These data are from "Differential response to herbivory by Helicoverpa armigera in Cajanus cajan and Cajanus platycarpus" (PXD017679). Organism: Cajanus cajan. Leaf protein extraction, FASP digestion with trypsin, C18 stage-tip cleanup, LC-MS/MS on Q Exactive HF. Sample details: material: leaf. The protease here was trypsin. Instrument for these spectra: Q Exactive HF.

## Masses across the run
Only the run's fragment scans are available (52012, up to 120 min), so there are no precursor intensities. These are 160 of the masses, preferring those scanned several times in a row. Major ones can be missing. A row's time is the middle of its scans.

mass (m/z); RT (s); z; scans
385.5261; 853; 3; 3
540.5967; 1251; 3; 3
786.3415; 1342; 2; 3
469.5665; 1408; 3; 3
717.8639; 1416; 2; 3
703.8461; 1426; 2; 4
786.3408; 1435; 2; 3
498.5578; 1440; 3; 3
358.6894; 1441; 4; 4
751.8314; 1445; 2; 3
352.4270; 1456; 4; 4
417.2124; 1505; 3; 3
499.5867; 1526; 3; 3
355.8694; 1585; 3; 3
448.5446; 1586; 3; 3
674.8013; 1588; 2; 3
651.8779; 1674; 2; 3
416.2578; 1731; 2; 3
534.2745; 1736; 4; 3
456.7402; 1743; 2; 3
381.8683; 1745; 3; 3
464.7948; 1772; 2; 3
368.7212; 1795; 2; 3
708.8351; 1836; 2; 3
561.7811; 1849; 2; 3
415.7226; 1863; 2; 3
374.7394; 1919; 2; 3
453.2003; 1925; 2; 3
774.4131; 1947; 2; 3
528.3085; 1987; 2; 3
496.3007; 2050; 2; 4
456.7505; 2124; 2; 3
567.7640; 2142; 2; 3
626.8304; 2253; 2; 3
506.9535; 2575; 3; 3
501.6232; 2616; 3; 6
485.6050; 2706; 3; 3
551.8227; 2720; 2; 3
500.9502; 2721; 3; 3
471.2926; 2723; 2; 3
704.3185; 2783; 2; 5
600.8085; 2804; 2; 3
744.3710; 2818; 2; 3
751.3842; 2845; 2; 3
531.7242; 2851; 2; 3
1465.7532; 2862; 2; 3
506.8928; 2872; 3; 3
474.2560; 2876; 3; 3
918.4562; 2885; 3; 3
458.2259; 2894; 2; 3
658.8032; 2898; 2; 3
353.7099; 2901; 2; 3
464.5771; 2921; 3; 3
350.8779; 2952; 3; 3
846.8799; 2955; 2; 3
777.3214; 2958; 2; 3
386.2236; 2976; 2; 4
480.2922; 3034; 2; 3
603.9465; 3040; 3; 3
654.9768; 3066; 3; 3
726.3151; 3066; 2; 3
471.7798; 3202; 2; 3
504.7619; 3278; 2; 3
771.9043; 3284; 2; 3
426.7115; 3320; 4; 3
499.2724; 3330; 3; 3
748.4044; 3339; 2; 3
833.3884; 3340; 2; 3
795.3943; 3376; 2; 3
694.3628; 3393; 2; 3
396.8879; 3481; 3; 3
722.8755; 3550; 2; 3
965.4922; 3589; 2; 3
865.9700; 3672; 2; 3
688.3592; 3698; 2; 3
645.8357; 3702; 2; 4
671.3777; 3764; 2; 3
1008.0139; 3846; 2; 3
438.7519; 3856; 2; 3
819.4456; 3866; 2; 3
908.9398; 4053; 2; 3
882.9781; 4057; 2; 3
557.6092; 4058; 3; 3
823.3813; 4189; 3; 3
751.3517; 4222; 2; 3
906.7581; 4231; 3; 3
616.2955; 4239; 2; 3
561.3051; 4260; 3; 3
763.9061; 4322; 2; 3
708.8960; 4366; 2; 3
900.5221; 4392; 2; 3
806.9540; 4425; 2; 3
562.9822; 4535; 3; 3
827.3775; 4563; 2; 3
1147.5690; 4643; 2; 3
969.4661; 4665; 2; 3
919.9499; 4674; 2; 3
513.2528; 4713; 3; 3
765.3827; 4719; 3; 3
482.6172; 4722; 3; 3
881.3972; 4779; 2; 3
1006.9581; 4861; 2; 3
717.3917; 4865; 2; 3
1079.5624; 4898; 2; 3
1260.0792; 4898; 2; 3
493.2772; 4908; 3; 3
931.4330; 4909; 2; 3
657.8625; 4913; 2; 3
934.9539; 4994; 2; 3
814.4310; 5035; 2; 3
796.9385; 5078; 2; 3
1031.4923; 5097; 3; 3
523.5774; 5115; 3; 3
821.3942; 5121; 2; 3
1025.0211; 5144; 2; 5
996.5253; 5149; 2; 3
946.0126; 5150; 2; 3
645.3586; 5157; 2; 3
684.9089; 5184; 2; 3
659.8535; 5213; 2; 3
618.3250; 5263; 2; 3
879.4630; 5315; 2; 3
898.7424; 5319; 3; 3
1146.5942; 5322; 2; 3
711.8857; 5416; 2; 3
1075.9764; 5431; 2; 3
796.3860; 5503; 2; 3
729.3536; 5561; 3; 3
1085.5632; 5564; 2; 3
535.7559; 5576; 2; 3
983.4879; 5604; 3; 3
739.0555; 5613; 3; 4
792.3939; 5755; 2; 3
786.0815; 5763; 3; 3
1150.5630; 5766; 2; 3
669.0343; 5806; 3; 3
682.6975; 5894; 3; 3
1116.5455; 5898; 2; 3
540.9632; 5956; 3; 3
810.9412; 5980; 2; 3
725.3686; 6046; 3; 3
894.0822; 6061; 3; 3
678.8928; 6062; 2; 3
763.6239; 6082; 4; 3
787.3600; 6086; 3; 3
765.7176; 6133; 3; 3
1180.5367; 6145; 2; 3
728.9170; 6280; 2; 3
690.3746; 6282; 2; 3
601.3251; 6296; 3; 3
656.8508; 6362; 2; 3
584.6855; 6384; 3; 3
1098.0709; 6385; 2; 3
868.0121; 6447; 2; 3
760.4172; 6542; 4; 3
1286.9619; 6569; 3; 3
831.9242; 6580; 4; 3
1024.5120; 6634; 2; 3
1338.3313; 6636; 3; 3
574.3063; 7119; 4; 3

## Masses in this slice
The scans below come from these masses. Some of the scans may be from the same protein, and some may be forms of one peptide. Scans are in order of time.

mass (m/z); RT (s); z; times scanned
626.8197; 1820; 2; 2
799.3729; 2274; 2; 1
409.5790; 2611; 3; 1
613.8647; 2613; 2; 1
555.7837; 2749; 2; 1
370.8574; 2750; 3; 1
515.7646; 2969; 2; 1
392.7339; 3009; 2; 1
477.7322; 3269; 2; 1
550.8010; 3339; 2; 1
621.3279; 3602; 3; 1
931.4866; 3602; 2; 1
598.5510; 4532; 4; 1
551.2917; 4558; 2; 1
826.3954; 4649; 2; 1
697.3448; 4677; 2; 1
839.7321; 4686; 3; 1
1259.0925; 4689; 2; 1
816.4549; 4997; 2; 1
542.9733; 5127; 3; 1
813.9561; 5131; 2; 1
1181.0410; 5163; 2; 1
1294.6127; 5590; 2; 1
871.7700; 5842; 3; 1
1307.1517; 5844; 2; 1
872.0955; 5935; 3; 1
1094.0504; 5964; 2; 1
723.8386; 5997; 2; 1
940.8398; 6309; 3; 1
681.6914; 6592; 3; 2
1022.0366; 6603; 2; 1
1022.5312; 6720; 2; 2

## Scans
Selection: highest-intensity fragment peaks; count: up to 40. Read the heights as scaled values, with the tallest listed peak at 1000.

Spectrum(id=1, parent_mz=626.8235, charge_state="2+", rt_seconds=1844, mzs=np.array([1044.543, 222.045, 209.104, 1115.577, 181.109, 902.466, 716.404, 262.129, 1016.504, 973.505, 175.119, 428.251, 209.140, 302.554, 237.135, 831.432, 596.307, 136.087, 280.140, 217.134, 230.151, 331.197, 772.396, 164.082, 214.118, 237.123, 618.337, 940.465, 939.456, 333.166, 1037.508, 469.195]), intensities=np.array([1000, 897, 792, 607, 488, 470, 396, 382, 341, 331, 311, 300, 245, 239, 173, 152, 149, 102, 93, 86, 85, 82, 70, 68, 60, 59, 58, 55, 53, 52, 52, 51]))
Proposed sequence: HAAAADTVNNLR
How sure: 99%
Ions assigned: y1 = 175.119 | y6 = 716.404 | y7 = 831.432 | y8 = 902.466 | y9 = 973.505 | y10 = 1044.543 | y11 = 1115.577 | b2 = 209.104 | b3 = 280.140 | b3-H2O = 262.129 | b4-H2O = 333.166 | a2 = 181.109 | int(VN) = 214.118

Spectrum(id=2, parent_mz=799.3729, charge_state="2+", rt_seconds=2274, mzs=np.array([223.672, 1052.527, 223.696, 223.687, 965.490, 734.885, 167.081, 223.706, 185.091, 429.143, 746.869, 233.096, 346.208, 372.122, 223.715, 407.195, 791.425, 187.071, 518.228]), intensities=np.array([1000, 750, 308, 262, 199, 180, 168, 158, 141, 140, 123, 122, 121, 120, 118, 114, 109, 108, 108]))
Proposed sequence: EMEGVSSSSSSAIAQK
How sure: 90%
Ions assigned: y3 = 346.208 | y8 = 791.425 | y10 = 965.490 | y11 = 1052.527 | b3-H2O = 372.122 | b4-H2O = 429.143 | a2 = 233.096

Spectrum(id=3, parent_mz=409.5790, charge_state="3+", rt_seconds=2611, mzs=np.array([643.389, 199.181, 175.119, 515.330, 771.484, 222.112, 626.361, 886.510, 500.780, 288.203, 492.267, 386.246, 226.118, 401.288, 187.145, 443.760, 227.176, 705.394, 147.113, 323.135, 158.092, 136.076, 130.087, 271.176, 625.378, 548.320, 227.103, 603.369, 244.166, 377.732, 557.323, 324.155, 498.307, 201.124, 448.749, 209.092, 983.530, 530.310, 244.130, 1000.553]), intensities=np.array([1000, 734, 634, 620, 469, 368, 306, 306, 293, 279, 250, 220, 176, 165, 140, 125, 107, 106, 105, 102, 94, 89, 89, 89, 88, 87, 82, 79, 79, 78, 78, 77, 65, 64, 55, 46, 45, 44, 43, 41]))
Proposed sequence: IINDKQNLLR
How sure: 99%
Ions assigned: y1 = 175.119 | y2 = 288.203 | y3 = 401.288 | y4 = 515.330 | y5 = 643.389 | y6 = 771.484 | y6 2+ = 386.246 | y7 = 886.510 | y7 2+ = 443.760 | y8 = 1000.553 | y8 2+ = 500.780 | y9 2+ = 557.323 | b2 = 227.176 | y1-NH3 = 158.092 | y2-NH3 = 271.176 | y4-NH3 = 498.307 | y5-NH3 = 626.361 | y6-NH3 2+ = 377.732 | y8-NH3 = 983.530 | y8-NH3 2+ = 492.267 | y9-H2O 2+ = 548.320 | a2 = 199.181 | int(DK) = 244.130

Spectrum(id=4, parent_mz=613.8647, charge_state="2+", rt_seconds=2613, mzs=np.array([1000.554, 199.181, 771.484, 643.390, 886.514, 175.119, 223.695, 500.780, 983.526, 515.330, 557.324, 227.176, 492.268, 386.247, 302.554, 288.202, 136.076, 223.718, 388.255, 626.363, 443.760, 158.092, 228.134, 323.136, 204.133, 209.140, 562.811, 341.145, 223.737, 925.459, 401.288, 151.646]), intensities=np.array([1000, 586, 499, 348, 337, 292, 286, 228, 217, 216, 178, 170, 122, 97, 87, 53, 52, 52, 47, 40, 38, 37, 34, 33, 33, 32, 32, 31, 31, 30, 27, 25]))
Same neutral mass as scan 3, at another charge and at about the same time. Shared peaks include scan 3's y5, y6, y6 2+, y7, y7 2+, y8, y8 2+ and y9 2+.
Proposed sequence: IINDKQNLLR
How sure: 99%
Ions assigned: y1 = 175.119 | y2 = 288.202 | y3 = 401.288 | y4 = 515.330 | y5 = 643.390 | y6 = 771.484 | y6 2+ = 386.247 | y7 = 886.514 | y7 2+ = 443.760 | y8 = 1000.554 | y8 2+ = 500.780 | y9 2+ = 557.324 | b2 = 227.176 | y1-NH3 = 158.092 | y5-NH3 = 626.363 | y8-NH3 = 983.526 | y8-NH3 2+ = 492.268 | a2 = 199.181 | int(IN) = 228.134

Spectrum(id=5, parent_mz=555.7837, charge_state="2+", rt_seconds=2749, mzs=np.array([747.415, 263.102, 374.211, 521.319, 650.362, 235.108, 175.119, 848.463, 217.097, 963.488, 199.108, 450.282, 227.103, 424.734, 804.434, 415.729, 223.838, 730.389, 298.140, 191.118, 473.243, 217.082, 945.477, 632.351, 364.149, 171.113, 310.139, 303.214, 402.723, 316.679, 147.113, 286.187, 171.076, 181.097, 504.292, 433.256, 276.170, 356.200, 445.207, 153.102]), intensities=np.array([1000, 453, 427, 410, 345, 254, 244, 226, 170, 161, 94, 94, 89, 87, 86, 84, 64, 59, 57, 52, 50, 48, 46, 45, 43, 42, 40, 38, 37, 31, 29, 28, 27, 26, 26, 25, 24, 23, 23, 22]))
Proposed sequence: FDTPEAFKR
How sure: 99%
Ions assigned: y1 = 175.119 | y2 = 303.214 | y3 = 450.282 | y4 = 521.319 | y5 = 650.362 | y6 = 747.415 | y6 2+ = 374.211 | y7 = 848.463 | y7 2+ = 424.734 | y8 = 963.488 | b2 = 263.102 | b3 = 364.149 | y2-NH3 = 286.187 | y3-NH3 = 433.256 | y4-NH3 = 504.292 | y5-H2O = 632.351 | y5-H2O 2+ = 316.679 | y6-NH3 = 730.389 | y7-H2O 2+ = 415.729 | y8-H2O = 945.477 | y8-H2O 2+ = 473.243 | a2 = 235.108 | int(TP-CO) = 171.113 | int(TP-H2O) = 181.097 | int(TP) = 199.108 | int(DT) = 217.082 | int(PE) = 227.103 | int(FK) = 276.170 | int(PEA) = 298.140 | int(PEAF) = 445.207

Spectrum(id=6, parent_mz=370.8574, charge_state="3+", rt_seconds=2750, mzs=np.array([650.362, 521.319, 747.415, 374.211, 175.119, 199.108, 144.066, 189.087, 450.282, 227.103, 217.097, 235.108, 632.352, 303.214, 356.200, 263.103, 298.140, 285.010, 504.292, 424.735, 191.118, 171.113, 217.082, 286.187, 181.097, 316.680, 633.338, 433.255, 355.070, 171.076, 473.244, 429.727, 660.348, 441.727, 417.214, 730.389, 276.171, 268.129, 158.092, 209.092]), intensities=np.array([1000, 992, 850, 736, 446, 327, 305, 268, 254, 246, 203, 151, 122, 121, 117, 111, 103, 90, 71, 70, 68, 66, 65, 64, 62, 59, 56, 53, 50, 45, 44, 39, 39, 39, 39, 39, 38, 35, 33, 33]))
Same neutral mass as scan 5, in a different charge state and at about the same time. The peaks in common include that scan's y1, y2, y3, y4, y5, y6, y6 2+ and y7 2+.
Proposed sequence: FDTPEAFKR
How sure: 99%
Ions assigned: y1 = 175.119 | y2 = 303.214 | y3 = 450.282 | y4 = 521.319 | y5 = 650.362 | y6 = 747.415 | y6 2+ = 374.211 | y7 2+ = 424.735 | b2 = 263.103 | y1-NH3 = 158.092 | y2-NH3 = 286.187 | y3-NH3 = 433.255 | y4-NH3 = 504.292 | y5-H2O = 632.352 | y5-NH3 = 633.338 | y5-H2O 2+ = 316.680 | y6-NH3 = 730.389 | y8-H2O 2+ = 473.244 | a2 = 235.108 | int(TP-CO) = 171.113 | int(TP-H2O) = 181.097 | int(DT-CO) = 189.087 | int(TP) = 199.108 | int(PE-H2O) = 209.092 | int(DT) = 217.082 | int(PE) = 227.103 | int(FK) = 276.171 | int(PEA) = 298.140

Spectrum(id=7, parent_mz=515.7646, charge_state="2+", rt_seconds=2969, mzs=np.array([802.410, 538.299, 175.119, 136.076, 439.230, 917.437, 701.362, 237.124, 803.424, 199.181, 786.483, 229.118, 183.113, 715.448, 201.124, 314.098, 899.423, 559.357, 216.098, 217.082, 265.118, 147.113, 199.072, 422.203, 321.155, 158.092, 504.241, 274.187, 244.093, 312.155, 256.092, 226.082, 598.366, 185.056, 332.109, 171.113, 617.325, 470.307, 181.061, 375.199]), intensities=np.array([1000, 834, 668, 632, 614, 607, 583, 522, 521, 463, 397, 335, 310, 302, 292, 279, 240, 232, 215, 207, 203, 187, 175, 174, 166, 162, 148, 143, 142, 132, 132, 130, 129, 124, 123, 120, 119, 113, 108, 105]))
Proposed sequence: LDTYVTYR
How sure: 99%
Ions assigned: y1 = 175.119 | y3 = 439.230 | y4 = 538.299 | y5 = 701.362 | y6 = 802.410 | y7 = 917.437 | b2 = 229.118 | y1-NH3 = 158.092 | y2-NH3 = 321.155 | y3-NH3 = 422.203 | y7-H2O = 899.423 | b3-H2O = 312.155 | a2 = 201.124 | int(DT-H2O) = 199.072 | int(DT) = 217.082 | int(TY-CO) = 237.124 | int(TY) = 265.118 | imm. Y = 136.076

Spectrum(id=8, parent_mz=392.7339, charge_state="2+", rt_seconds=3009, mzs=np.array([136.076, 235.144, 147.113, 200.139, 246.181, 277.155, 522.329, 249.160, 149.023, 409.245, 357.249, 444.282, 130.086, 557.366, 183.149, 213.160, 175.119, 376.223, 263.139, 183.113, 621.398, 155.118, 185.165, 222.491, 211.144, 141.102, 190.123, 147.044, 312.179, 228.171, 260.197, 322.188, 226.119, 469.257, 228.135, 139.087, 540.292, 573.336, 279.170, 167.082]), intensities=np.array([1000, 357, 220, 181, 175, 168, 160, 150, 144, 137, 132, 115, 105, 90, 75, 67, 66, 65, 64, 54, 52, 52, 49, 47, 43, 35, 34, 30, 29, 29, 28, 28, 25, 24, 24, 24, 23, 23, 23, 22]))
Proposed sequence: unassigned

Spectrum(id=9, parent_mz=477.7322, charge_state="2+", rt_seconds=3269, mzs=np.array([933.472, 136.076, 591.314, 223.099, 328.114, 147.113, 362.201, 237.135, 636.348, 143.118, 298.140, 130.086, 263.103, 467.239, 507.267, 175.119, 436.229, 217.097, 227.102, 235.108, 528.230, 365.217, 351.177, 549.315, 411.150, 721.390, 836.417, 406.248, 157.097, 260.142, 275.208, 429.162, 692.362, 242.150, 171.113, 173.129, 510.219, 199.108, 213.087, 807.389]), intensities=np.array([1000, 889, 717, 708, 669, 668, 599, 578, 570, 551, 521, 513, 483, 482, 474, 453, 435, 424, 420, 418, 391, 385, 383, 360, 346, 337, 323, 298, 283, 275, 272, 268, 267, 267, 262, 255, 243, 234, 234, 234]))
Compared with scan 6, the neutral mass is about 156.10 Da lighter. Recurring here: that scan's b2. Moved by the same mass: that scan's y2 to 147.113 (y1 here), y4 to 365.217 (y3 here), y6 to 591.314 (y5 here).
Proposed sequence: FDTPEAFK
How sure: 99%
Ions assigned: y1 = 147.113 | y3 = 365.217 | y5 = 591.314 | y6 = 692.362 | y7 = 807.389 | b2 = 263.103 | y1-NH3 = 130.086 | a2 = 235.108 | int(PEA) = 298.140
Likely co-fragmented peptide: VGIAGVPDDTVMKK (3+, m/z 477.26): b2 = 157.097 | y2 = 275.208 | y3 = 406.248 | y6 = 721.390 | y7 = 836.417 | y8 = 933.472

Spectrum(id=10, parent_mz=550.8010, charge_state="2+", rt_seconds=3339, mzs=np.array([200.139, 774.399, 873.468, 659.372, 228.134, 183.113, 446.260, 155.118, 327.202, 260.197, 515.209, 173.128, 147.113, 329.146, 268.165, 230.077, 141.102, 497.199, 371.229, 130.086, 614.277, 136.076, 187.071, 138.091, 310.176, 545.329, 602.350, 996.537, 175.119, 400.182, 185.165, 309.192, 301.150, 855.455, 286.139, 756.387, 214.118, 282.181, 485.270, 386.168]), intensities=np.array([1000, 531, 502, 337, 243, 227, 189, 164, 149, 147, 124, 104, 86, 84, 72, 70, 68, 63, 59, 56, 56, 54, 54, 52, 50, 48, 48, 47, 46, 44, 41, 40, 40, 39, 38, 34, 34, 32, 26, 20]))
Proposed sequence: NLVDGGVGEIK
How sure: 99%
Ions assigned: y1 = 147.113 | y2 = 260.197 | y4 = 446.260 | y5 = 545.329 | y6 = 602.350 | y7 = 659.372 | y8 = 774.399 | y9 = 873.468 | b2 = 228.134 | b3 = 327.202 | y1-NH3 = 130.086 | y3-H2O = 371.229 | y8-H2O = 756.387 | y9-H2O = 855.455 | y10-NH3 2+ = 485.270 | b3-H2O = 309.192 | b3-NH3 = 310.176 | a2 = 200.139 | int(GE) = 187.071 | int(GGV) = 214.118 | int(DGG) = 230.077 | int(VGE) = 286.139 | int(VDGG) = 329.146

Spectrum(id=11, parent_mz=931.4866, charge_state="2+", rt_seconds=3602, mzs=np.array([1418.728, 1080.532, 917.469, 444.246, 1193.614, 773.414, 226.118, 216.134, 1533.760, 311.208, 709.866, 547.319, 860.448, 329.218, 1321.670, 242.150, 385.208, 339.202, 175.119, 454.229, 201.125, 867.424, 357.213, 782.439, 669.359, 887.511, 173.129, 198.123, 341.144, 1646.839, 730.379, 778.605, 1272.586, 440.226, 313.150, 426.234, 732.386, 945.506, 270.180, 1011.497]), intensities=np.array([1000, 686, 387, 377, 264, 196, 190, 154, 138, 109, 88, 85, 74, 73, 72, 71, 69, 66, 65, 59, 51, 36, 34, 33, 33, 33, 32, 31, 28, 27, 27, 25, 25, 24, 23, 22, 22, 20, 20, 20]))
Proposed sequence: SKLDPQIYGSPESAITR
How sure: 99%
Ions assigned: y1 = 175.119 | y5 = 547.319 | y7 = 773.414 | y8 = 860.448 | y9 = 917.469 | y10 = 1080.532 | y11 = 1193.614 | y12 = 1321.670 | y13 = 1418.728 | y13 2+ = 709.866 | y14 = 1533.760 | y15 = 1646.839 | b2 = 216.134 | b3 = 329.218 | b4 = 444.246 | b6 = 669.359 | b7 = 782.439 | b8 = 945.506 | b2-H2O = 198.123 | b3-H2O = 311.208 | b4-H2O = 426.234 | int(PQ) = 226.118 | int(QI) = 242.150 | int(PQI) = 339.202 | int(DPQ) = 341.144 | int(KLD) = 357.213 | int(LDPQ) = 454.229

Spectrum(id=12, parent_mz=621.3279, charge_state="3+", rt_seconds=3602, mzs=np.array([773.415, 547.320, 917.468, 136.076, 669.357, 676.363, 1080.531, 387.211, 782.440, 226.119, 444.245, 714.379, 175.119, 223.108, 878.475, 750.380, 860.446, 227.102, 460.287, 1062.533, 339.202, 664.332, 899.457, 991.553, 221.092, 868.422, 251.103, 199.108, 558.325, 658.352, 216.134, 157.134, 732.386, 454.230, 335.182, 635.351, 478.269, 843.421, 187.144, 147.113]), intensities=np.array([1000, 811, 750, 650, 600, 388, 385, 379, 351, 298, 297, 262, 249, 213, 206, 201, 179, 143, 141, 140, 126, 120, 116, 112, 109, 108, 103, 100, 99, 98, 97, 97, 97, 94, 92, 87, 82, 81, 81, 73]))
The same neutral mass as scan 11, at another charge and at about the same time. Shared peaks include scan 11's b6, b7, y1, y5, y7, y8, y9 and y10.
Proposed sequence: SKLDPQIYGSPESAITR
How sure: 99%
Ions assigned: y1 = 175.119 | y4 = 460.287 | y5 = 547.320 | y6 = 676.363 | y7 = 773.415 | y7 2+ = 387.211 | y8 = 860.446 | y9 = 917.468 | y10 = 1080.531 | b2 = 216.134 | b4 = 444.245 | b6 = 669.357 | b6 2+ = 335.182 | b7 = 782.440 | y6-H2O = 658.352 | y8-NH3 = 843.421 | y9-H2O = 899.457 | b2-NH3 = 199.108 | int(YG) = 221.092 | int(PQ) = 226.119 | int(PE) = 227.102 | int(PQI) = 339.202 | int(LDPQ) = 454.230 | imm. Y = 136.076

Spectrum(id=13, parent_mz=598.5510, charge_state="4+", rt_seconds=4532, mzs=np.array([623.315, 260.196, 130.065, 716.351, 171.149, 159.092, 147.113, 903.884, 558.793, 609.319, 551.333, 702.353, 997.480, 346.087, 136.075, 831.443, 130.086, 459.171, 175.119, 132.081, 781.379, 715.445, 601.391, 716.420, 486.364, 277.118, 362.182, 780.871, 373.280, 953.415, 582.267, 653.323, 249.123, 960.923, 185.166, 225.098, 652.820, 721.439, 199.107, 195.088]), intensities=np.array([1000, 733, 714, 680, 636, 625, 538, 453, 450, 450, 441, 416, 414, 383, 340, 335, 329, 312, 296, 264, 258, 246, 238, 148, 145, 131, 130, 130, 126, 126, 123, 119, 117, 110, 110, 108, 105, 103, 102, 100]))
Proposed sequence: VLRPESYRDEWEDDDLILK
How sure: 99%
Ions assigned: y1 = 147.113 | y2 = 260.196 | y3 = 373.280 | y4 = 486.364 | y5 = 601.391 | y6 = 716.420 | y7 = 831.443 | b9 2+ = 558.793 | b10 2+ = 623.315 | b11 2+ = 716.351 | b12 2+ = 780.871 | b15 2+ = 953.415 | y1-NH3 = 130.086 | a2 = 185.166 | int(DDD) = 346.087 | int(DDDL) = 459.171 | imm. Y = 136.075 | imm. W = 159.092

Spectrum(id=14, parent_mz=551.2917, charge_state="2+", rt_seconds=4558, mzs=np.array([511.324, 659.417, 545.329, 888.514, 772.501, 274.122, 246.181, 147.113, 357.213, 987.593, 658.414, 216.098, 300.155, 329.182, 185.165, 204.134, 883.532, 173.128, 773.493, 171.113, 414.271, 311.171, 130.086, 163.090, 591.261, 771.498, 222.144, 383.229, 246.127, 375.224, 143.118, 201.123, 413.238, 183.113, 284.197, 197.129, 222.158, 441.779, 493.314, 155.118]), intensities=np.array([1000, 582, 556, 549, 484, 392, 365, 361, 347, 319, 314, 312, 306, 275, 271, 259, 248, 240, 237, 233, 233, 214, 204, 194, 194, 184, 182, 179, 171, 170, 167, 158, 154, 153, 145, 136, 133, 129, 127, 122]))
Proposed sequence: unidentified
A peptide near this m/z would explain some peaks: LSQLLGIEVK (2+, m/z 550.34): y1 = 147.113 | b2 = 201.123 | y2 = 246.181 | b3 = 329.182 | y3 = 375.224 | y5 = 545.329 | y6 = 658.414 | y7 = 771.498

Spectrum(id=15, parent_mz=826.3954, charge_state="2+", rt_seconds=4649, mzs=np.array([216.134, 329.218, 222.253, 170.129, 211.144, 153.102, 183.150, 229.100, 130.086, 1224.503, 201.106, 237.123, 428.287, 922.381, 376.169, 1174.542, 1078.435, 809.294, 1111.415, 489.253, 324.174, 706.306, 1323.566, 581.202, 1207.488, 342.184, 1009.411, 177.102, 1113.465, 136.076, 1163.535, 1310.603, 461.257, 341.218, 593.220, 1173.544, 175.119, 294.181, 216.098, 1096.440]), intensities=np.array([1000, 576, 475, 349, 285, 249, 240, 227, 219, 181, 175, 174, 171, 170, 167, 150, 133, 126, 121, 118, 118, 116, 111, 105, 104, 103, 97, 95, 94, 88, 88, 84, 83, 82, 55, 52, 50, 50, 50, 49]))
Proposed sequence: no reliable match

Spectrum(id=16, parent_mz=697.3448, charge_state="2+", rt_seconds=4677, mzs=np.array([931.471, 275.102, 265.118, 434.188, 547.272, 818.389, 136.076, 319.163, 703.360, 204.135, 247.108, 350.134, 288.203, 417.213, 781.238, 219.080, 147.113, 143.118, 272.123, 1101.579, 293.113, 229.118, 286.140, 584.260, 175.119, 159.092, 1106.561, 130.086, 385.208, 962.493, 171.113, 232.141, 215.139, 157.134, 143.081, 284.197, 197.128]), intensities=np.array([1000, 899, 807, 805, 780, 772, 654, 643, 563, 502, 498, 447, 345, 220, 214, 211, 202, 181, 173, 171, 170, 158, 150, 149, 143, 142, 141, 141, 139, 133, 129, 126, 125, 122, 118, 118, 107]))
Proposed sequence: EYGLIDGVIDDGK
How sure: 99%
Ions assigned: y1 = 147.113 | y2 = 204.135 | y3 = 319.163 | y4 = 434.188 | y5 = 547.272 | y7 = 703.360 | y8 = 818.389 | y9 = 931.471 | y11 = 1101.579 | b2 = 293.113 | b3 = 350.134 | y1-NH3 = 130.086 | b2-H2O = 275.102 | a2 = 265.118 | int(GL-CO) = 143.118 | int(GL) = 171.113 | int(ID) = 229.118 | int(DGV) = 272.123 | int(GLI) = 284.197 | int(IDG) = 286.140 | int(IDGV) = 385.208 | imm. Y = 136.076

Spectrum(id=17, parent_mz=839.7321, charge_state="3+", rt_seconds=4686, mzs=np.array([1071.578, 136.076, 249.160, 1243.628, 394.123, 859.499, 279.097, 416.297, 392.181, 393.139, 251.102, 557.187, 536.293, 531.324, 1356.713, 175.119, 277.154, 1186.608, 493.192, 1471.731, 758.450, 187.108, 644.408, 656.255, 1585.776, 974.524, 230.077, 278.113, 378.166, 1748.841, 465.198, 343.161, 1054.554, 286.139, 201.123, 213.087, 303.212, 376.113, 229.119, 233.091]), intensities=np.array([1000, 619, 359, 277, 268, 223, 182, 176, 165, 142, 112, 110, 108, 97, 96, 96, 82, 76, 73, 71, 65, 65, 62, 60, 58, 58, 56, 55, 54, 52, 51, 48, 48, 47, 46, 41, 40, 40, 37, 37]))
Proposed sequence: IYDYDVYNDLGDPDTNIDLKR
How sure: 99%
Ions assigned: y1 = 175.119 | y2 = 303.212 | y3 = 416.297 | y4 = 531.324 | y5 = 644.408 | y6 = 758.450 | y7 = 859.499 | y8 = 974.524 | y9 = 1071.578 | y9 2+ = 536.293 | y10 = 1186.608 | y11 = 1243.628 | y12 = 1356.713 | y13 = 1471.731 | y14 = 1585.776 | y15 = 1748.841 | b2 = 277.154 | b3 = 392.181 | y9-NH3 = 1054.554 | a2 = 249.160 | int(DL-CO) = 201.123 | int(DP) = 213.087 | int(DL) = 229.119 | int(ND) = 230.077 | int(YD-CO) = 251.102 | int(YN) = 278.113 | int(YD) = 279.097 | int(DLG) = 286.139 | int(NDL) = 343.161 | int(YDV) = 378.166 | int(YND) = 393.139 | int(DYD) = 394.123 | int(DYDV) = 493.192 | int(YDYD) = 557.187 | imm. Y = 136.076

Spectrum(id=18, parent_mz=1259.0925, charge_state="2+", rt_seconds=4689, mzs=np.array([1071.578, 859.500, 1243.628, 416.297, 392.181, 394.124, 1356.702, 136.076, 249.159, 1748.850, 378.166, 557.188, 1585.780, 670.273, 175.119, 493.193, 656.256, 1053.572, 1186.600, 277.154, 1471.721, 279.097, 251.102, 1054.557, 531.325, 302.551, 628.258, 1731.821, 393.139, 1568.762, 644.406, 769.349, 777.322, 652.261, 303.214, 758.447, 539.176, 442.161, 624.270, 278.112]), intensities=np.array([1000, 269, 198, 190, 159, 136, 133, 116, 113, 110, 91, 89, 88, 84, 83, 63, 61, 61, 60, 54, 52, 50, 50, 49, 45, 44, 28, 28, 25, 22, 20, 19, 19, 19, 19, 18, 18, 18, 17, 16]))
The same neutral mass as scan 17, in a different charge state and at about the same time. Recurring here: scan 17's y7, y9, y10, y11, y12, y13, y14 and y15.
Proposed sequence: IYDYDVYNDLGDPDTNIDLKR
How sure: 99%
Ions assigned: y1 = 175.119 | y2 = 303.214 | y3 = 416.297 | y4 = 531.325 | y5 = 644.406 | y6 = 758.447 | y7 = 859.500 | y9 = 1071.578 | y10 = 1186.600 | y11 = 1243.628 | y12 = 1356.702 | y13 = 1471.721 | y14 = 1585.780 | y15 = 1748.850 | b2 = 277.154 | b3 = 392.181 | b5 = 670.273 | b6 = 769.349 | y9-H2O = 1053.572 | y9-NH3 = 1054.557 | y14-NH3 = 1568.762 | y15-NH3 = 1731.821 | b5-H2O = 652.261 | a2 = 249.159 | int(YD-CO) = 251.102 | int(YN) = 278.112 | int(YD) = 279.097 | int(YDV) = 378.166 | int(YND) = 393.139 | int(DYD) = 394.124 | int(YDY) = 442.161 | int(DYDV) = 493.193 | int(YDYD) = 557.188 | imm. Y = 136.076

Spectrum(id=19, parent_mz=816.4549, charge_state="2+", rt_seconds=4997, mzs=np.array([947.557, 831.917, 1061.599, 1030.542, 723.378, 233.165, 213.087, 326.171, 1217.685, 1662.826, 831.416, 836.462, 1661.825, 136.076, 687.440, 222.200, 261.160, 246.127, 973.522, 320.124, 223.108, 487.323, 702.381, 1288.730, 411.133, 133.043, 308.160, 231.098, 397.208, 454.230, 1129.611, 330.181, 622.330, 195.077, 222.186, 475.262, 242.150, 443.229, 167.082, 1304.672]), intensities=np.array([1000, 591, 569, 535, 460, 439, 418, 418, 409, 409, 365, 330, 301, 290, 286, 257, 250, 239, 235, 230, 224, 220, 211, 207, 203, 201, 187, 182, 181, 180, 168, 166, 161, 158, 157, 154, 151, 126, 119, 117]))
Proposed sequence: ETLAGVNPYSIQLVK
How sure: 99%
Ions assigned: y4 = 487.323 | y6 = 687.440 | y8 = 947.557 | y9 = 1061.599 | y11 = 1217.685 | y12 = 1288.730 | b2 = 231.098 | b2-H2O = 213.087 | b3-H2O = 326.171 | b4-H2O = 397.208 | b5-H2O = 454.230 | int(LAG) = 242.150 | int(PYSIQL) = 702.381 | imm. Y = 136.076

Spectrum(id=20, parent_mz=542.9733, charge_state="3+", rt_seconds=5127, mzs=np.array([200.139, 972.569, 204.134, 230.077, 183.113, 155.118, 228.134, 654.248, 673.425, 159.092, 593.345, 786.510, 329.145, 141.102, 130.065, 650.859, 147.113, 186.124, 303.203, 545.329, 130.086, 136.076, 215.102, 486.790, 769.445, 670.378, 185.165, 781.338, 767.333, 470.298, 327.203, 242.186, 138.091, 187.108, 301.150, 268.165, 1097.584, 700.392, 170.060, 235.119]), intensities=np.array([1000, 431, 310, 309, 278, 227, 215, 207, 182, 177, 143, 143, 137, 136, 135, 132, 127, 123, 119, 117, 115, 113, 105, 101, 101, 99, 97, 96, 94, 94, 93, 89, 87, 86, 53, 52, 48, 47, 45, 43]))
Compared with scan 10, the neutral mass is about 526.31 Da heavier. Recurring here: that scan's b2, b3 and y1. Moved by the same mass: that scan's y2 to 786.510 (y7 here), y4 to 972.569 (y9 here).
Proposed sequence: NLVDGGVGEIKELVGK
How sure: 99%
Ions assigned: y1 = 147.113 | y2 = 204.134 | y3 = 303.203 | y5 = 545.329 | y6 = 673.425 | y7 = 786.510 | y9 = 972.569 | y9 2+ = 486.790 | y12 2+ = 593.345 | y13 2+ = 650.859 | y14 2+ = 700.392 | b2 = 228.134 | b3 = 327.203 | y1-NH3 = 130.086 | y2-H2O = 186.124 | y2-NH3 = 187.108 | a2 = 200.139 | int(VD) = 215.102 | int(DGG) = 230.077 | int(IK) = 242.186 | int(VDGG) = 329.145 | int(KELV) = 470.298

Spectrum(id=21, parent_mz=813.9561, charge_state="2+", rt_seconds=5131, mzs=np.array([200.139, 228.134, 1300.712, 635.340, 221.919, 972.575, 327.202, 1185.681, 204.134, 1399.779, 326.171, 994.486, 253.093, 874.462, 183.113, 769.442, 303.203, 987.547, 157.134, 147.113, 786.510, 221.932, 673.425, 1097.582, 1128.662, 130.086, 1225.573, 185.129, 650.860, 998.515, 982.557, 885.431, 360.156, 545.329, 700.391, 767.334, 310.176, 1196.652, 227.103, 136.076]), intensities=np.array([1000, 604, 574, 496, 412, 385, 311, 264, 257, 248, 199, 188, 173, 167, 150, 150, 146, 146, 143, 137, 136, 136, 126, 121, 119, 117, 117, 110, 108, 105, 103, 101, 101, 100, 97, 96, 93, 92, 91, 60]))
Same neutral mass as scan 20, in a different charge state and at about the same time. Shared peaks include scan 20's y2, y3, y5, y6, y7, y9, y13 2+ and y14 2+.
Proposed sequence: NLVDGGVGEIKELVGK
How sure: 99%
Ions assigned: y1 = 147.113 | y2 = 204.134 | y3 = 303.203 | y5 = 545.329 | y6 = 673.425 | y7 = 786.510 | y9 = 972.575 | y11 = 1128.662 | y12 = 1185.681 | y13 = 1300.712 | y13 2+ = 650.860 | y14 = 1399.779 | y14 2+ = 700.391 | b2 = 228.134 | b3 = 327.202 | y1-NH3 = 130.086 | b3-NH3 = 310.176 | a2 = 200.139

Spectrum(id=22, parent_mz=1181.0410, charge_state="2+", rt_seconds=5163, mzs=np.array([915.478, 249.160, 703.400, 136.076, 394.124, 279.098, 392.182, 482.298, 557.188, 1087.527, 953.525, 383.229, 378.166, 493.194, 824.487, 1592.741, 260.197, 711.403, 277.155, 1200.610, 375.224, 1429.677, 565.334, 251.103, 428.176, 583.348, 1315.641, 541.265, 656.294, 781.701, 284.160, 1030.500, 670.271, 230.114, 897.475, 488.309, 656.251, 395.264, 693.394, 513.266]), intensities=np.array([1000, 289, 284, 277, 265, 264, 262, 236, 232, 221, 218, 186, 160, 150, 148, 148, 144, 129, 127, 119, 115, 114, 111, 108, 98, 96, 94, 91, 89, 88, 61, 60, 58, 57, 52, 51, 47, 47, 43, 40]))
Relative to scan 18, the neutral mass is about 156.10 Da lighter. Shared peaks include that scan's b2, b3 and b5. Shifted by that mass: scan 18's y3 to 260.197 (y2 here), y4 to 375.224 (y3 here), y5 to 488.309 (y4 here), y7 to 703.400 (y6 here), y9 to 915.478 (y8 here).
Proposed sequence: IYDYDVYNDLGDPDTNIDLK
How sure: 99%
Ions assigned: y2 = 260.197 | y3 = 375.224 | y4 = 488.309 | y6 = 703.400 | y8 = 915.478 | y9 = 1030.500 | y10 = 1087.527 | y11 = 1200.610 | y12 = 1315.641 | y13 = 1429.677 | y14 = 1592.741 | b2 = 277.155 | b3 = 392.182 | b5 = 670.271 | y8-H2O = 897.475 | a2 = 249.160 | int(YD-CO) = 251.103 | int(YD) = 279.098 | int(YDV) = 378.166 | int(DYD) = 394.124 | int(PDTN) = 428.176 | int(DYDV) = 493.194 | int(PDTNI) = 541.265 | int(YDYD) = 557.188 | imm. Y = 136.076

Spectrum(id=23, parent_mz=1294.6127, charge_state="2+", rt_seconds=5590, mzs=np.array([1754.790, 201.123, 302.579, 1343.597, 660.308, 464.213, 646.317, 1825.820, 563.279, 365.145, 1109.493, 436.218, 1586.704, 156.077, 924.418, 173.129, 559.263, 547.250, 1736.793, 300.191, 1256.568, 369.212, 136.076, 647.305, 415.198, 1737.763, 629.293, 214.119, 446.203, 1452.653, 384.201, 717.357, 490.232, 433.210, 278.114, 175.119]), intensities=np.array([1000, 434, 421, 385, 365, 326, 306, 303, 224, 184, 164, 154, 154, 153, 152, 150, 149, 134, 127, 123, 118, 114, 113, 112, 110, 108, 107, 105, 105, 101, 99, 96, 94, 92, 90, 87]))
Proposed sequence: TVVSYNVAPAGWSFGQTYTGAQFH
How sure: 99%
Ions assigned: y1 = 156.077 | y5 = 559.263 | y6 = 660.308 | y8 = 924.418 | y10 = 1109.493 | y11 = 1256.568 | y12 = 1343.597 | y14 = 1586.704 | y16 = 1754.790 | y17 = 1825.820 | b2 = 201.123 | b3 = 300.191 | y16-H2O = 1736.793 | y16-NH3 = 1737.763 | b4-H2O = 369.212 | b6-H2O = 646.317 | b6-NH3 = 647.305 | a2 = 173.129 | int(NV) = 214.119 | int(YN) = 278.114 | int(SYN) = 365.145 | int(VSYN) = 464.213 | imm. Y = 136.076

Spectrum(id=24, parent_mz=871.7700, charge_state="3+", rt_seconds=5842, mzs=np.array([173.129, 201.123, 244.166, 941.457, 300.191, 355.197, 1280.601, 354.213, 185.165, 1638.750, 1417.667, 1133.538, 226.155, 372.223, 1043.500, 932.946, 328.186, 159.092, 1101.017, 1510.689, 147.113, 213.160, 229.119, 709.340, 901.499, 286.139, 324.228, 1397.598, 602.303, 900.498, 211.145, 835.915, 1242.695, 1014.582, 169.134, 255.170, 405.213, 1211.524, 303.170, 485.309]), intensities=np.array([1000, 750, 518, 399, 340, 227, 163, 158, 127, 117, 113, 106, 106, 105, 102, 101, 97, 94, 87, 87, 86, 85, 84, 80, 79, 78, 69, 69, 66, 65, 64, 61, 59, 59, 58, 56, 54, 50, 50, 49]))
Proposed sequence: SIVLDGFPNGPVHFTC[Carbamidomethyl]NSWIQPK
How sure: 99%
Ions assigned: y1 = 147.113 | y2 = 244.166 | y3 = 372.223 | y4 = 485.309 | y9 = 1133.538 | y10 = 1280.601 | y11 = 1417.667 | y11 2+ = 709.340 | y14 2+ = 835.915 | y16 2+ = 941.457 | y18 2+ = 1043.500 | y19 2+ = 1101.017 | b2 = 201.123 | b3 = 300.191 | y2-H2O = 226.155 | y3-H2O = 354.213 | y3-NH3 = 355.197 | y16-NH3 2+ = 932.946 | a2 = 173.129 | int(IV-CO) = 185.165 | int(IV) = 213.160 | int(LD) = 229.119 | int(LDG) = 286.139 | int(VLD) = 328.186 | int(PNGPVH) = 602.303 | imm. W = 159.092

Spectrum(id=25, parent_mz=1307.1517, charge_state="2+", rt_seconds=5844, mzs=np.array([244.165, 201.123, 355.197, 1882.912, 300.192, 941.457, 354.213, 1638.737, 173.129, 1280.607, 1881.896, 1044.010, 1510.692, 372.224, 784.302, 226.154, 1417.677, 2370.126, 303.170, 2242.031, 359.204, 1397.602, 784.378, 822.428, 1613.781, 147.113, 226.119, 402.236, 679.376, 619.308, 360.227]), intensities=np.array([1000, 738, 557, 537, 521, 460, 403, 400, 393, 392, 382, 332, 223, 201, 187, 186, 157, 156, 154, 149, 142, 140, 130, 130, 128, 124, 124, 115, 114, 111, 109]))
Same neutral mass as scan 24, at another charge and at about the same time. Recurring here: that scan's b2, b3, y1, y2, y3, y10, y11 and y16 2+.
Proposed sequence: SIVLDGFPNGPVHFTC[Carbamidomethyl]NSWIQPK
How sure: 90%
Ions assigned: y1 = 147.113 | y2 = 244.165 | y3 = 372.224 | y10 = 1280.607 | y11 = 1417.677 | y13 = 1613.781 | y16 = 1881.896 | y16 2+ = 941.457 | b2 = 201.123 | b3 = 300.192 | b21 = 2370.126 | y2-H2O = 226.154 | y3-H2O = 354.213 | y3-NH3 = 355.197 | a2 = 173.129 | int(QP) = 226.119 | y16 iso1 = 1882.912

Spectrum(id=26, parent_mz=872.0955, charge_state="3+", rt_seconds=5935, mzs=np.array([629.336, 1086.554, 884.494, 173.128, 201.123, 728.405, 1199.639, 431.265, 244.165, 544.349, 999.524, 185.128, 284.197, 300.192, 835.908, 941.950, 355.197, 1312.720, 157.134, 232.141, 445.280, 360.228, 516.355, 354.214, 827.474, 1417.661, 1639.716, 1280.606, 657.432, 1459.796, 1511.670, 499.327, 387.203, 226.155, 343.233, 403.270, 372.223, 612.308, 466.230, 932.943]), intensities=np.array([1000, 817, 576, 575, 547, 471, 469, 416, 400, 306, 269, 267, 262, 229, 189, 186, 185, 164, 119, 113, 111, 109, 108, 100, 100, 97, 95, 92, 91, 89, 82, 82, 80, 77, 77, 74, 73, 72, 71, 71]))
Compared with scan 25, the neutral mass is about 0.98 Da heavier. Shared peaks include scan 25's b2, b3, y2, y3, y10 and y11. Moved by the same mass, divided by the ion's charge: that scan's y16 2+ to 941.950.
Proposed sequence: SIVLDGFPN[Deamidated]GPVHFTC[Carbamidomethyl]NSWIQPK
How sure: 90%
Ions assigned: y2 = 244.165 | y3 = 372.223 | y10 = 1280.606 | y11 = 1417.661 | y14 2+ = 835.908 | y16 2+ = 941.950 | b2 = 201.123 | b3 = 300.192 | y2-H2O = 226.155 | y3-H2O = 354.214 | y3-NH3 = 355.197 | y16-H2O 2+ = 932.943 | a2 = 173.128 | int(SWI) = 387.203 | int(PN[Deamidated]GPV) = 466.230

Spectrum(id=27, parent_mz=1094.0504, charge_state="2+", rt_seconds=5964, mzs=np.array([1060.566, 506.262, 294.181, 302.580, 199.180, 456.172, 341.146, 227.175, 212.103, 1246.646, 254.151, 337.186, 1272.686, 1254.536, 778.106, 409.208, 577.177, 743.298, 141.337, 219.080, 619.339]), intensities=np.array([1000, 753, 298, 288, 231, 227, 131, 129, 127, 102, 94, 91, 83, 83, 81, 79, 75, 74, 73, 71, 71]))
Proposed sequence: ILGTPNEDTWPGVTSLPDFK
How sure: 90%
Ions assigned: y2 = 294.181 | y3 = 409.208 | y4 = 506.262 | y5 = 619.339 | y10 = 1060.566 | y11 = 1246.646 | b2 = 227.175 | a2 = 199.180 | int(PN) = 212.103 | int(PGV) = 254.151 | int(PNE) = 341.146 | int(PNED) = 456.172 | int(PNEDTW) = 743.298

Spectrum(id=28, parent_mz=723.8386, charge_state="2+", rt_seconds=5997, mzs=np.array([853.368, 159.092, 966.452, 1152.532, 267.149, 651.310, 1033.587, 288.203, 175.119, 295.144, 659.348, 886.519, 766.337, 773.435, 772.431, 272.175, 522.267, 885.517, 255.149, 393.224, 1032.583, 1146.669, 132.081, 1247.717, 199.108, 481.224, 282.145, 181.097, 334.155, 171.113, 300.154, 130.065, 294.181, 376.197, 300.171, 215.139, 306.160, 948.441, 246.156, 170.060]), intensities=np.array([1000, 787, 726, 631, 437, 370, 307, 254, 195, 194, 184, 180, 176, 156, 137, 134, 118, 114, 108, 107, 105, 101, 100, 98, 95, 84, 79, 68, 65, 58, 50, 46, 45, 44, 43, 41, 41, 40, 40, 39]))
Proposed sequence: FFWLSDEEFAR
How sure: 99%
Ions assigned: y1 = 175.119 | y2 = 246.156 | y3 = 393.224 | y4 = 522.267 | y5 = 651.310 | y6 = 766.337 | y7 = 853.368 | y8 = 966.452 | y9 = 1152.532 | b2 = 295.144 | b3 = 481.224 | y3-NH3 = 376.197 | y8-H2O = 948.441 | a2 = 267.149 | int(WL-CO) = 272.175 | int(WL) = 300.171 | int(FW-CO) = 306.160 | int(FW) = 334.155 | imm. W = 159.092
Likely co-fragmented peptide: TPTLFLLGAQDLR (2+, m/z 722.91): b2 = 199.108 | y2 = 288.203 | b3 = 300.154 | y6 = 659.348 | y7 = 772.431 | y8 = 885.517 | y9 = 1032.583

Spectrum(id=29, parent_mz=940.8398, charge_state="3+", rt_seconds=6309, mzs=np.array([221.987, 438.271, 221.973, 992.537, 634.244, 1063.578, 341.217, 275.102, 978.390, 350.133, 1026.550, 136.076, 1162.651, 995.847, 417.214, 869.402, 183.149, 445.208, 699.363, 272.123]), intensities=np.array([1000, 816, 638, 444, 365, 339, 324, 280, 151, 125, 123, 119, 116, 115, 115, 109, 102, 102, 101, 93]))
Proposed sequence: EYGLIDGVIDDGKLGLVAPIADASPPPK
How sure: 60%
Ions assigned: y3 = 341.217 | y4 = 438.271 | y10 = 992.537 | y11 = 1063.578 | y12 = 1162.651 | b3 = 350.133 | b2-H2O = 275.102 | b4-H2O = 445.208 | int(DGV) = 272.123 | imm. Y = 136.076

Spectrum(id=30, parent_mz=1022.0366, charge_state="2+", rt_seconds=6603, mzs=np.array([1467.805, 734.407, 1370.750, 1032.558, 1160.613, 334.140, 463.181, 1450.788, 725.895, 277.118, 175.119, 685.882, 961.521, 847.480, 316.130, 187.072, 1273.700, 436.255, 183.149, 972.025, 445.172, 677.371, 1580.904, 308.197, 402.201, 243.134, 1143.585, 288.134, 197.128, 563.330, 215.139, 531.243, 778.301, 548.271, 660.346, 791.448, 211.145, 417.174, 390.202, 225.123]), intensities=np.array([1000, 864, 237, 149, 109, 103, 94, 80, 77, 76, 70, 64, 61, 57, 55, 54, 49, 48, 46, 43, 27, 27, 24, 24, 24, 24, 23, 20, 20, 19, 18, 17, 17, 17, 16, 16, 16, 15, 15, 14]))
Proposed sequence: EGFELPPLQANGLNFLQR
How sure: 99%
Ions assigned: y1 = 175.119 | y4 = 563.330 | y5 = 677.371 | y7 = 847.480 | y8 = 961.521 | y9 = 1032.558 | y10 = 1160.613 | y11 = 1273.700 | y12 = 1370.750 | y12 2+ = 685.882 | y13 = 1467.805 | y13 2+ = 734.407 | y14 = 1580.904 | b2 = 187.072 | b3 = 334.140 | b4 = 463.181 | y5-NH3 = 660.346 | y10-NH3 = 1143.585 | y13-NH3 = 1450.788 | y13-NH3 2+ = 725.895 | b3-H2O = 316.130 | b4-H2O = 445.172 | int(LP-CO) = 183.149 | int(LP) = 211.145 | int(EL-CO) = 215.139 | int(EL-H2O) = 225.123 | int(EL) = 243.134 | int(FE) = 277.118 | int(LPP) = 308.197 | int(FEL) = 390.202 | int(PPLQ) = 436.255

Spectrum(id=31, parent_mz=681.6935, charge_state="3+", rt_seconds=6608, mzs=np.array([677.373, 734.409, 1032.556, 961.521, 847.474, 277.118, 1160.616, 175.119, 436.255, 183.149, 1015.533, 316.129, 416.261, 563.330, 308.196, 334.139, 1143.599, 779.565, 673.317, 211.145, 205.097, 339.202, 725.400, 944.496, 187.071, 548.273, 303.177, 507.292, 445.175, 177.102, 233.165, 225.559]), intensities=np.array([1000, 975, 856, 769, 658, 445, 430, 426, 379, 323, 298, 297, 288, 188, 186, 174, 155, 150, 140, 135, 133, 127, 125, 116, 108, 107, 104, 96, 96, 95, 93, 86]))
Same neutral mass as scan 30, in a different charge state and at about the same time. The peaks in common include scan 30's y1, y4, y5, y7, y8, y9, y10 and y13 2+.
Proposed sequence: EGFELPPLQANGLNFLQR
How sure: 99%
Ions assigned: y1 = 175.119 | y2 = 303.177 | y3 = 416.261 | y4 = 563.330 | y5 = 677.373 | y7 = 847.474 | y8 = 961.521 | y9 = 1032.556 | y10 = 1160.616 | y13 2+ = 734.409 | b2 = 187.071 | b3 = 334.139 | b6 = 673.317 | y8-NH3 = 944.496 | y9-NH3 = 1015.533 | y10-NH3 = 1143.599 | b3-H2O = 316.129 | b4-H2O = 445.175 | int(GF-CO) = 177.102 | int(LP-CO) = 183.149 | int(GF) = 205.097 | int(LP) = 211.145 | int(FE) = 277.118 | int(LPP) = 308.196 | int(PLQ) = 339.202 | int(PPLQ) = 436.255 | int(PPLQA) = 507.292

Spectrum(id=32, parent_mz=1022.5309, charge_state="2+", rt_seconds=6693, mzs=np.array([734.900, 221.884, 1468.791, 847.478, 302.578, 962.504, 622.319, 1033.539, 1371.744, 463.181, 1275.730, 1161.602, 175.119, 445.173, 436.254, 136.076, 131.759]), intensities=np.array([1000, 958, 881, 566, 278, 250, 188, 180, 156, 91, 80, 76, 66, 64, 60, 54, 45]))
Relative to scan 31, the neutral mass is about 0.99 Da heavier. The peaks in common include scan 31's y1 and y7. Shifted by that mass, divided by the ion's charge: that scan's y8 to 962.504, y9 to 1033.539, y10 to 1161.602, y13 2+ to 734.900.
Proposed sequence: EGFELPPLQAN[Deamidated]GLNFLQR
How sure: 90%
Ions assigned: y1 = 175.119 | y7 = 847.478 | y8 = 962.504 | y9 = 1033.539 | y10 = 1161.602 | y12 = 1371.744 | y13 = 1468.791 | y13 2+ = 734.900 | b4 = 463.181 | b4-H2O = 445.173 | int(PPLQ) = 436.254 | int(PPLQAN[Deamidated]) = 622.319

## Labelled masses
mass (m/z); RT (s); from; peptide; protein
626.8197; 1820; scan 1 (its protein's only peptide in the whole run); HAAAADTVNNLR; Guanine nucleotide-binding protein subunit beta-1 (A0A151TGA7) (rests on one peptide)
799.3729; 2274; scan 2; EMEGVSSSSSSAIAQK; COP9 signalosome complex subunit 5a (A0A151SR60)
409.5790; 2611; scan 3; IINDKQNLLR; Lipoxygenase (A0A151R074)
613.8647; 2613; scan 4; IINDKQNLLR; Lipoxygenase (A0A151R074)
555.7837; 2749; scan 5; FDTPEAFKR; Lipoxygenase (A0A151R074)
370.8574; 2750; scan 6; FDTPEAFKR; Lipoxygenase (A0A151R074)
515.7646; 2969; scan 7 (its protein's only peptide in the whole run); LDTYVTYR; Late embryogenesis abundant protein LEA-2 subgroup domain-containing protein (A0A151T530) (rests on one peptide)
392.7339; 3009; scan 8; unassigned; -
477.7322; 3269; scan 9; FDTPEAFK; Lipoxygenase (A0A151R074)
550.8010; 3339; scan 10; NLVDGGVGEIK; Lipoxygenase (A0A151R074)
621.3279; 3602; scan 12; SKLDPQIYGSPESAITR; Lipoxygenase (A0A151R074)
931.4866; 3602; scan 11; SKLDPQIYGSPESAITR; Lipoxygenase (A0A151R074)
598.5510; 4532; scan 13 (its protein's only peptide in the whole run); VLRPESYRDEWEDDDLILK; Flavin-containing monooxygenase (A0A151TJH6) (rests on one peptide)
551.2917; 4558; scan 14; unassigned; -
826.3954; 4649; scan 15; unassigned; -
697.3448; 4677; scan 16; EYGLIDGVIDDGK; ATP-dependent Clp protease proteolytic subunit (A0A151TD55)
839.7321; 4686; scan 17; IYDYDVYNDLGDPDTNIDLKR; Lipoxygenase (A0A151R074)
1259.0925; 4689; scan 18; IYDYDVYNDLGDPDTNIDLKR; Lipoxygenase (A0A151R074)
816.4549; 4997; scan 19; ETLAGVNPYSIQLVK; Lipoxygenase (A0A151R074)
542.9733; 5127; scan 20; NLVDGGVGEIKELVGK; Lipoxygenase (A0A151R074)
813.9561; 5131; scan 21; NLVDGGVGEIKELVGK; Lipoxygenase (A0A151R074)
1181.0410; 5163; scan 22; IYDYDVYNDLGDPDTNIDLK; Lipoxygenase (A0A151R074)
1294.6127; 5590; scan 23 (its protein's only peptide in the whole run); TVVSYNVAPAGWSFGQTYTGAQFH; Expansin (A0A151RS90) (rests on one peptide)
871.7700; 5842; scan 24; SIVLDGFPNGPVHFTC[Carbamidomethyl]NSWIQPK; Lipoxygenase (A0A151R074)
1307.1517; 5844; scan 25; SIVLDGFPNGPVHFTC[Carbamidomethyl]NSWIQPK; Lipoxygenase (A0A151R074)
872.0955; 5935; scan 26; SIVLDGFPN[Deamidated]GPVHFTC[Carbamidomethyl]NSWIQPK; Lipoxygenase (A0A151R074)
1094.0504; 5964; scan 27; ILGTPNEDTWPGVTSLPDFK; cyclin-dependent kinase (A0A151SBF2)
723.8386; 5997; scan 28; FFWLSDEEFAR; Lipoxygenase (A0A151R074)
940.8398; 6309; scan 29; EYGLIDGVIDDGKLGLVAPIADASPPPK (uncertain); ATP-dependent Clp protease proteolytic subunit (A0A151TD55), if the peptide is right
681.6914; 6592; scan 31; EGFELPPLQANGLNFLQR; Lipoxygenase (A0A151R074)
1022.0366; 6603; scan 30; EGFELPPLQANGLNFLQR; Lipoxygenase (A0A151R074)
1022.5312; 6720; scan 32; EGFELPPLQAN[Deamidated]GLNFLQR; Lipoxygenase (A0A151R074)

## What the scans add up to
- Scans 3, 4, 5, 6, 9, 10, 11, 12, 17, 18, 19, 20, 21, 22, 24, 25, 26, 28, 30, 31 and 32: 12 peptides of Lipoxygenase (KK1_043046, A0A151R074). These scans cover residues 93-108, 176-198, 248-268, 358-375, 380-398, 401-426 and 432-448 of its 905 residues.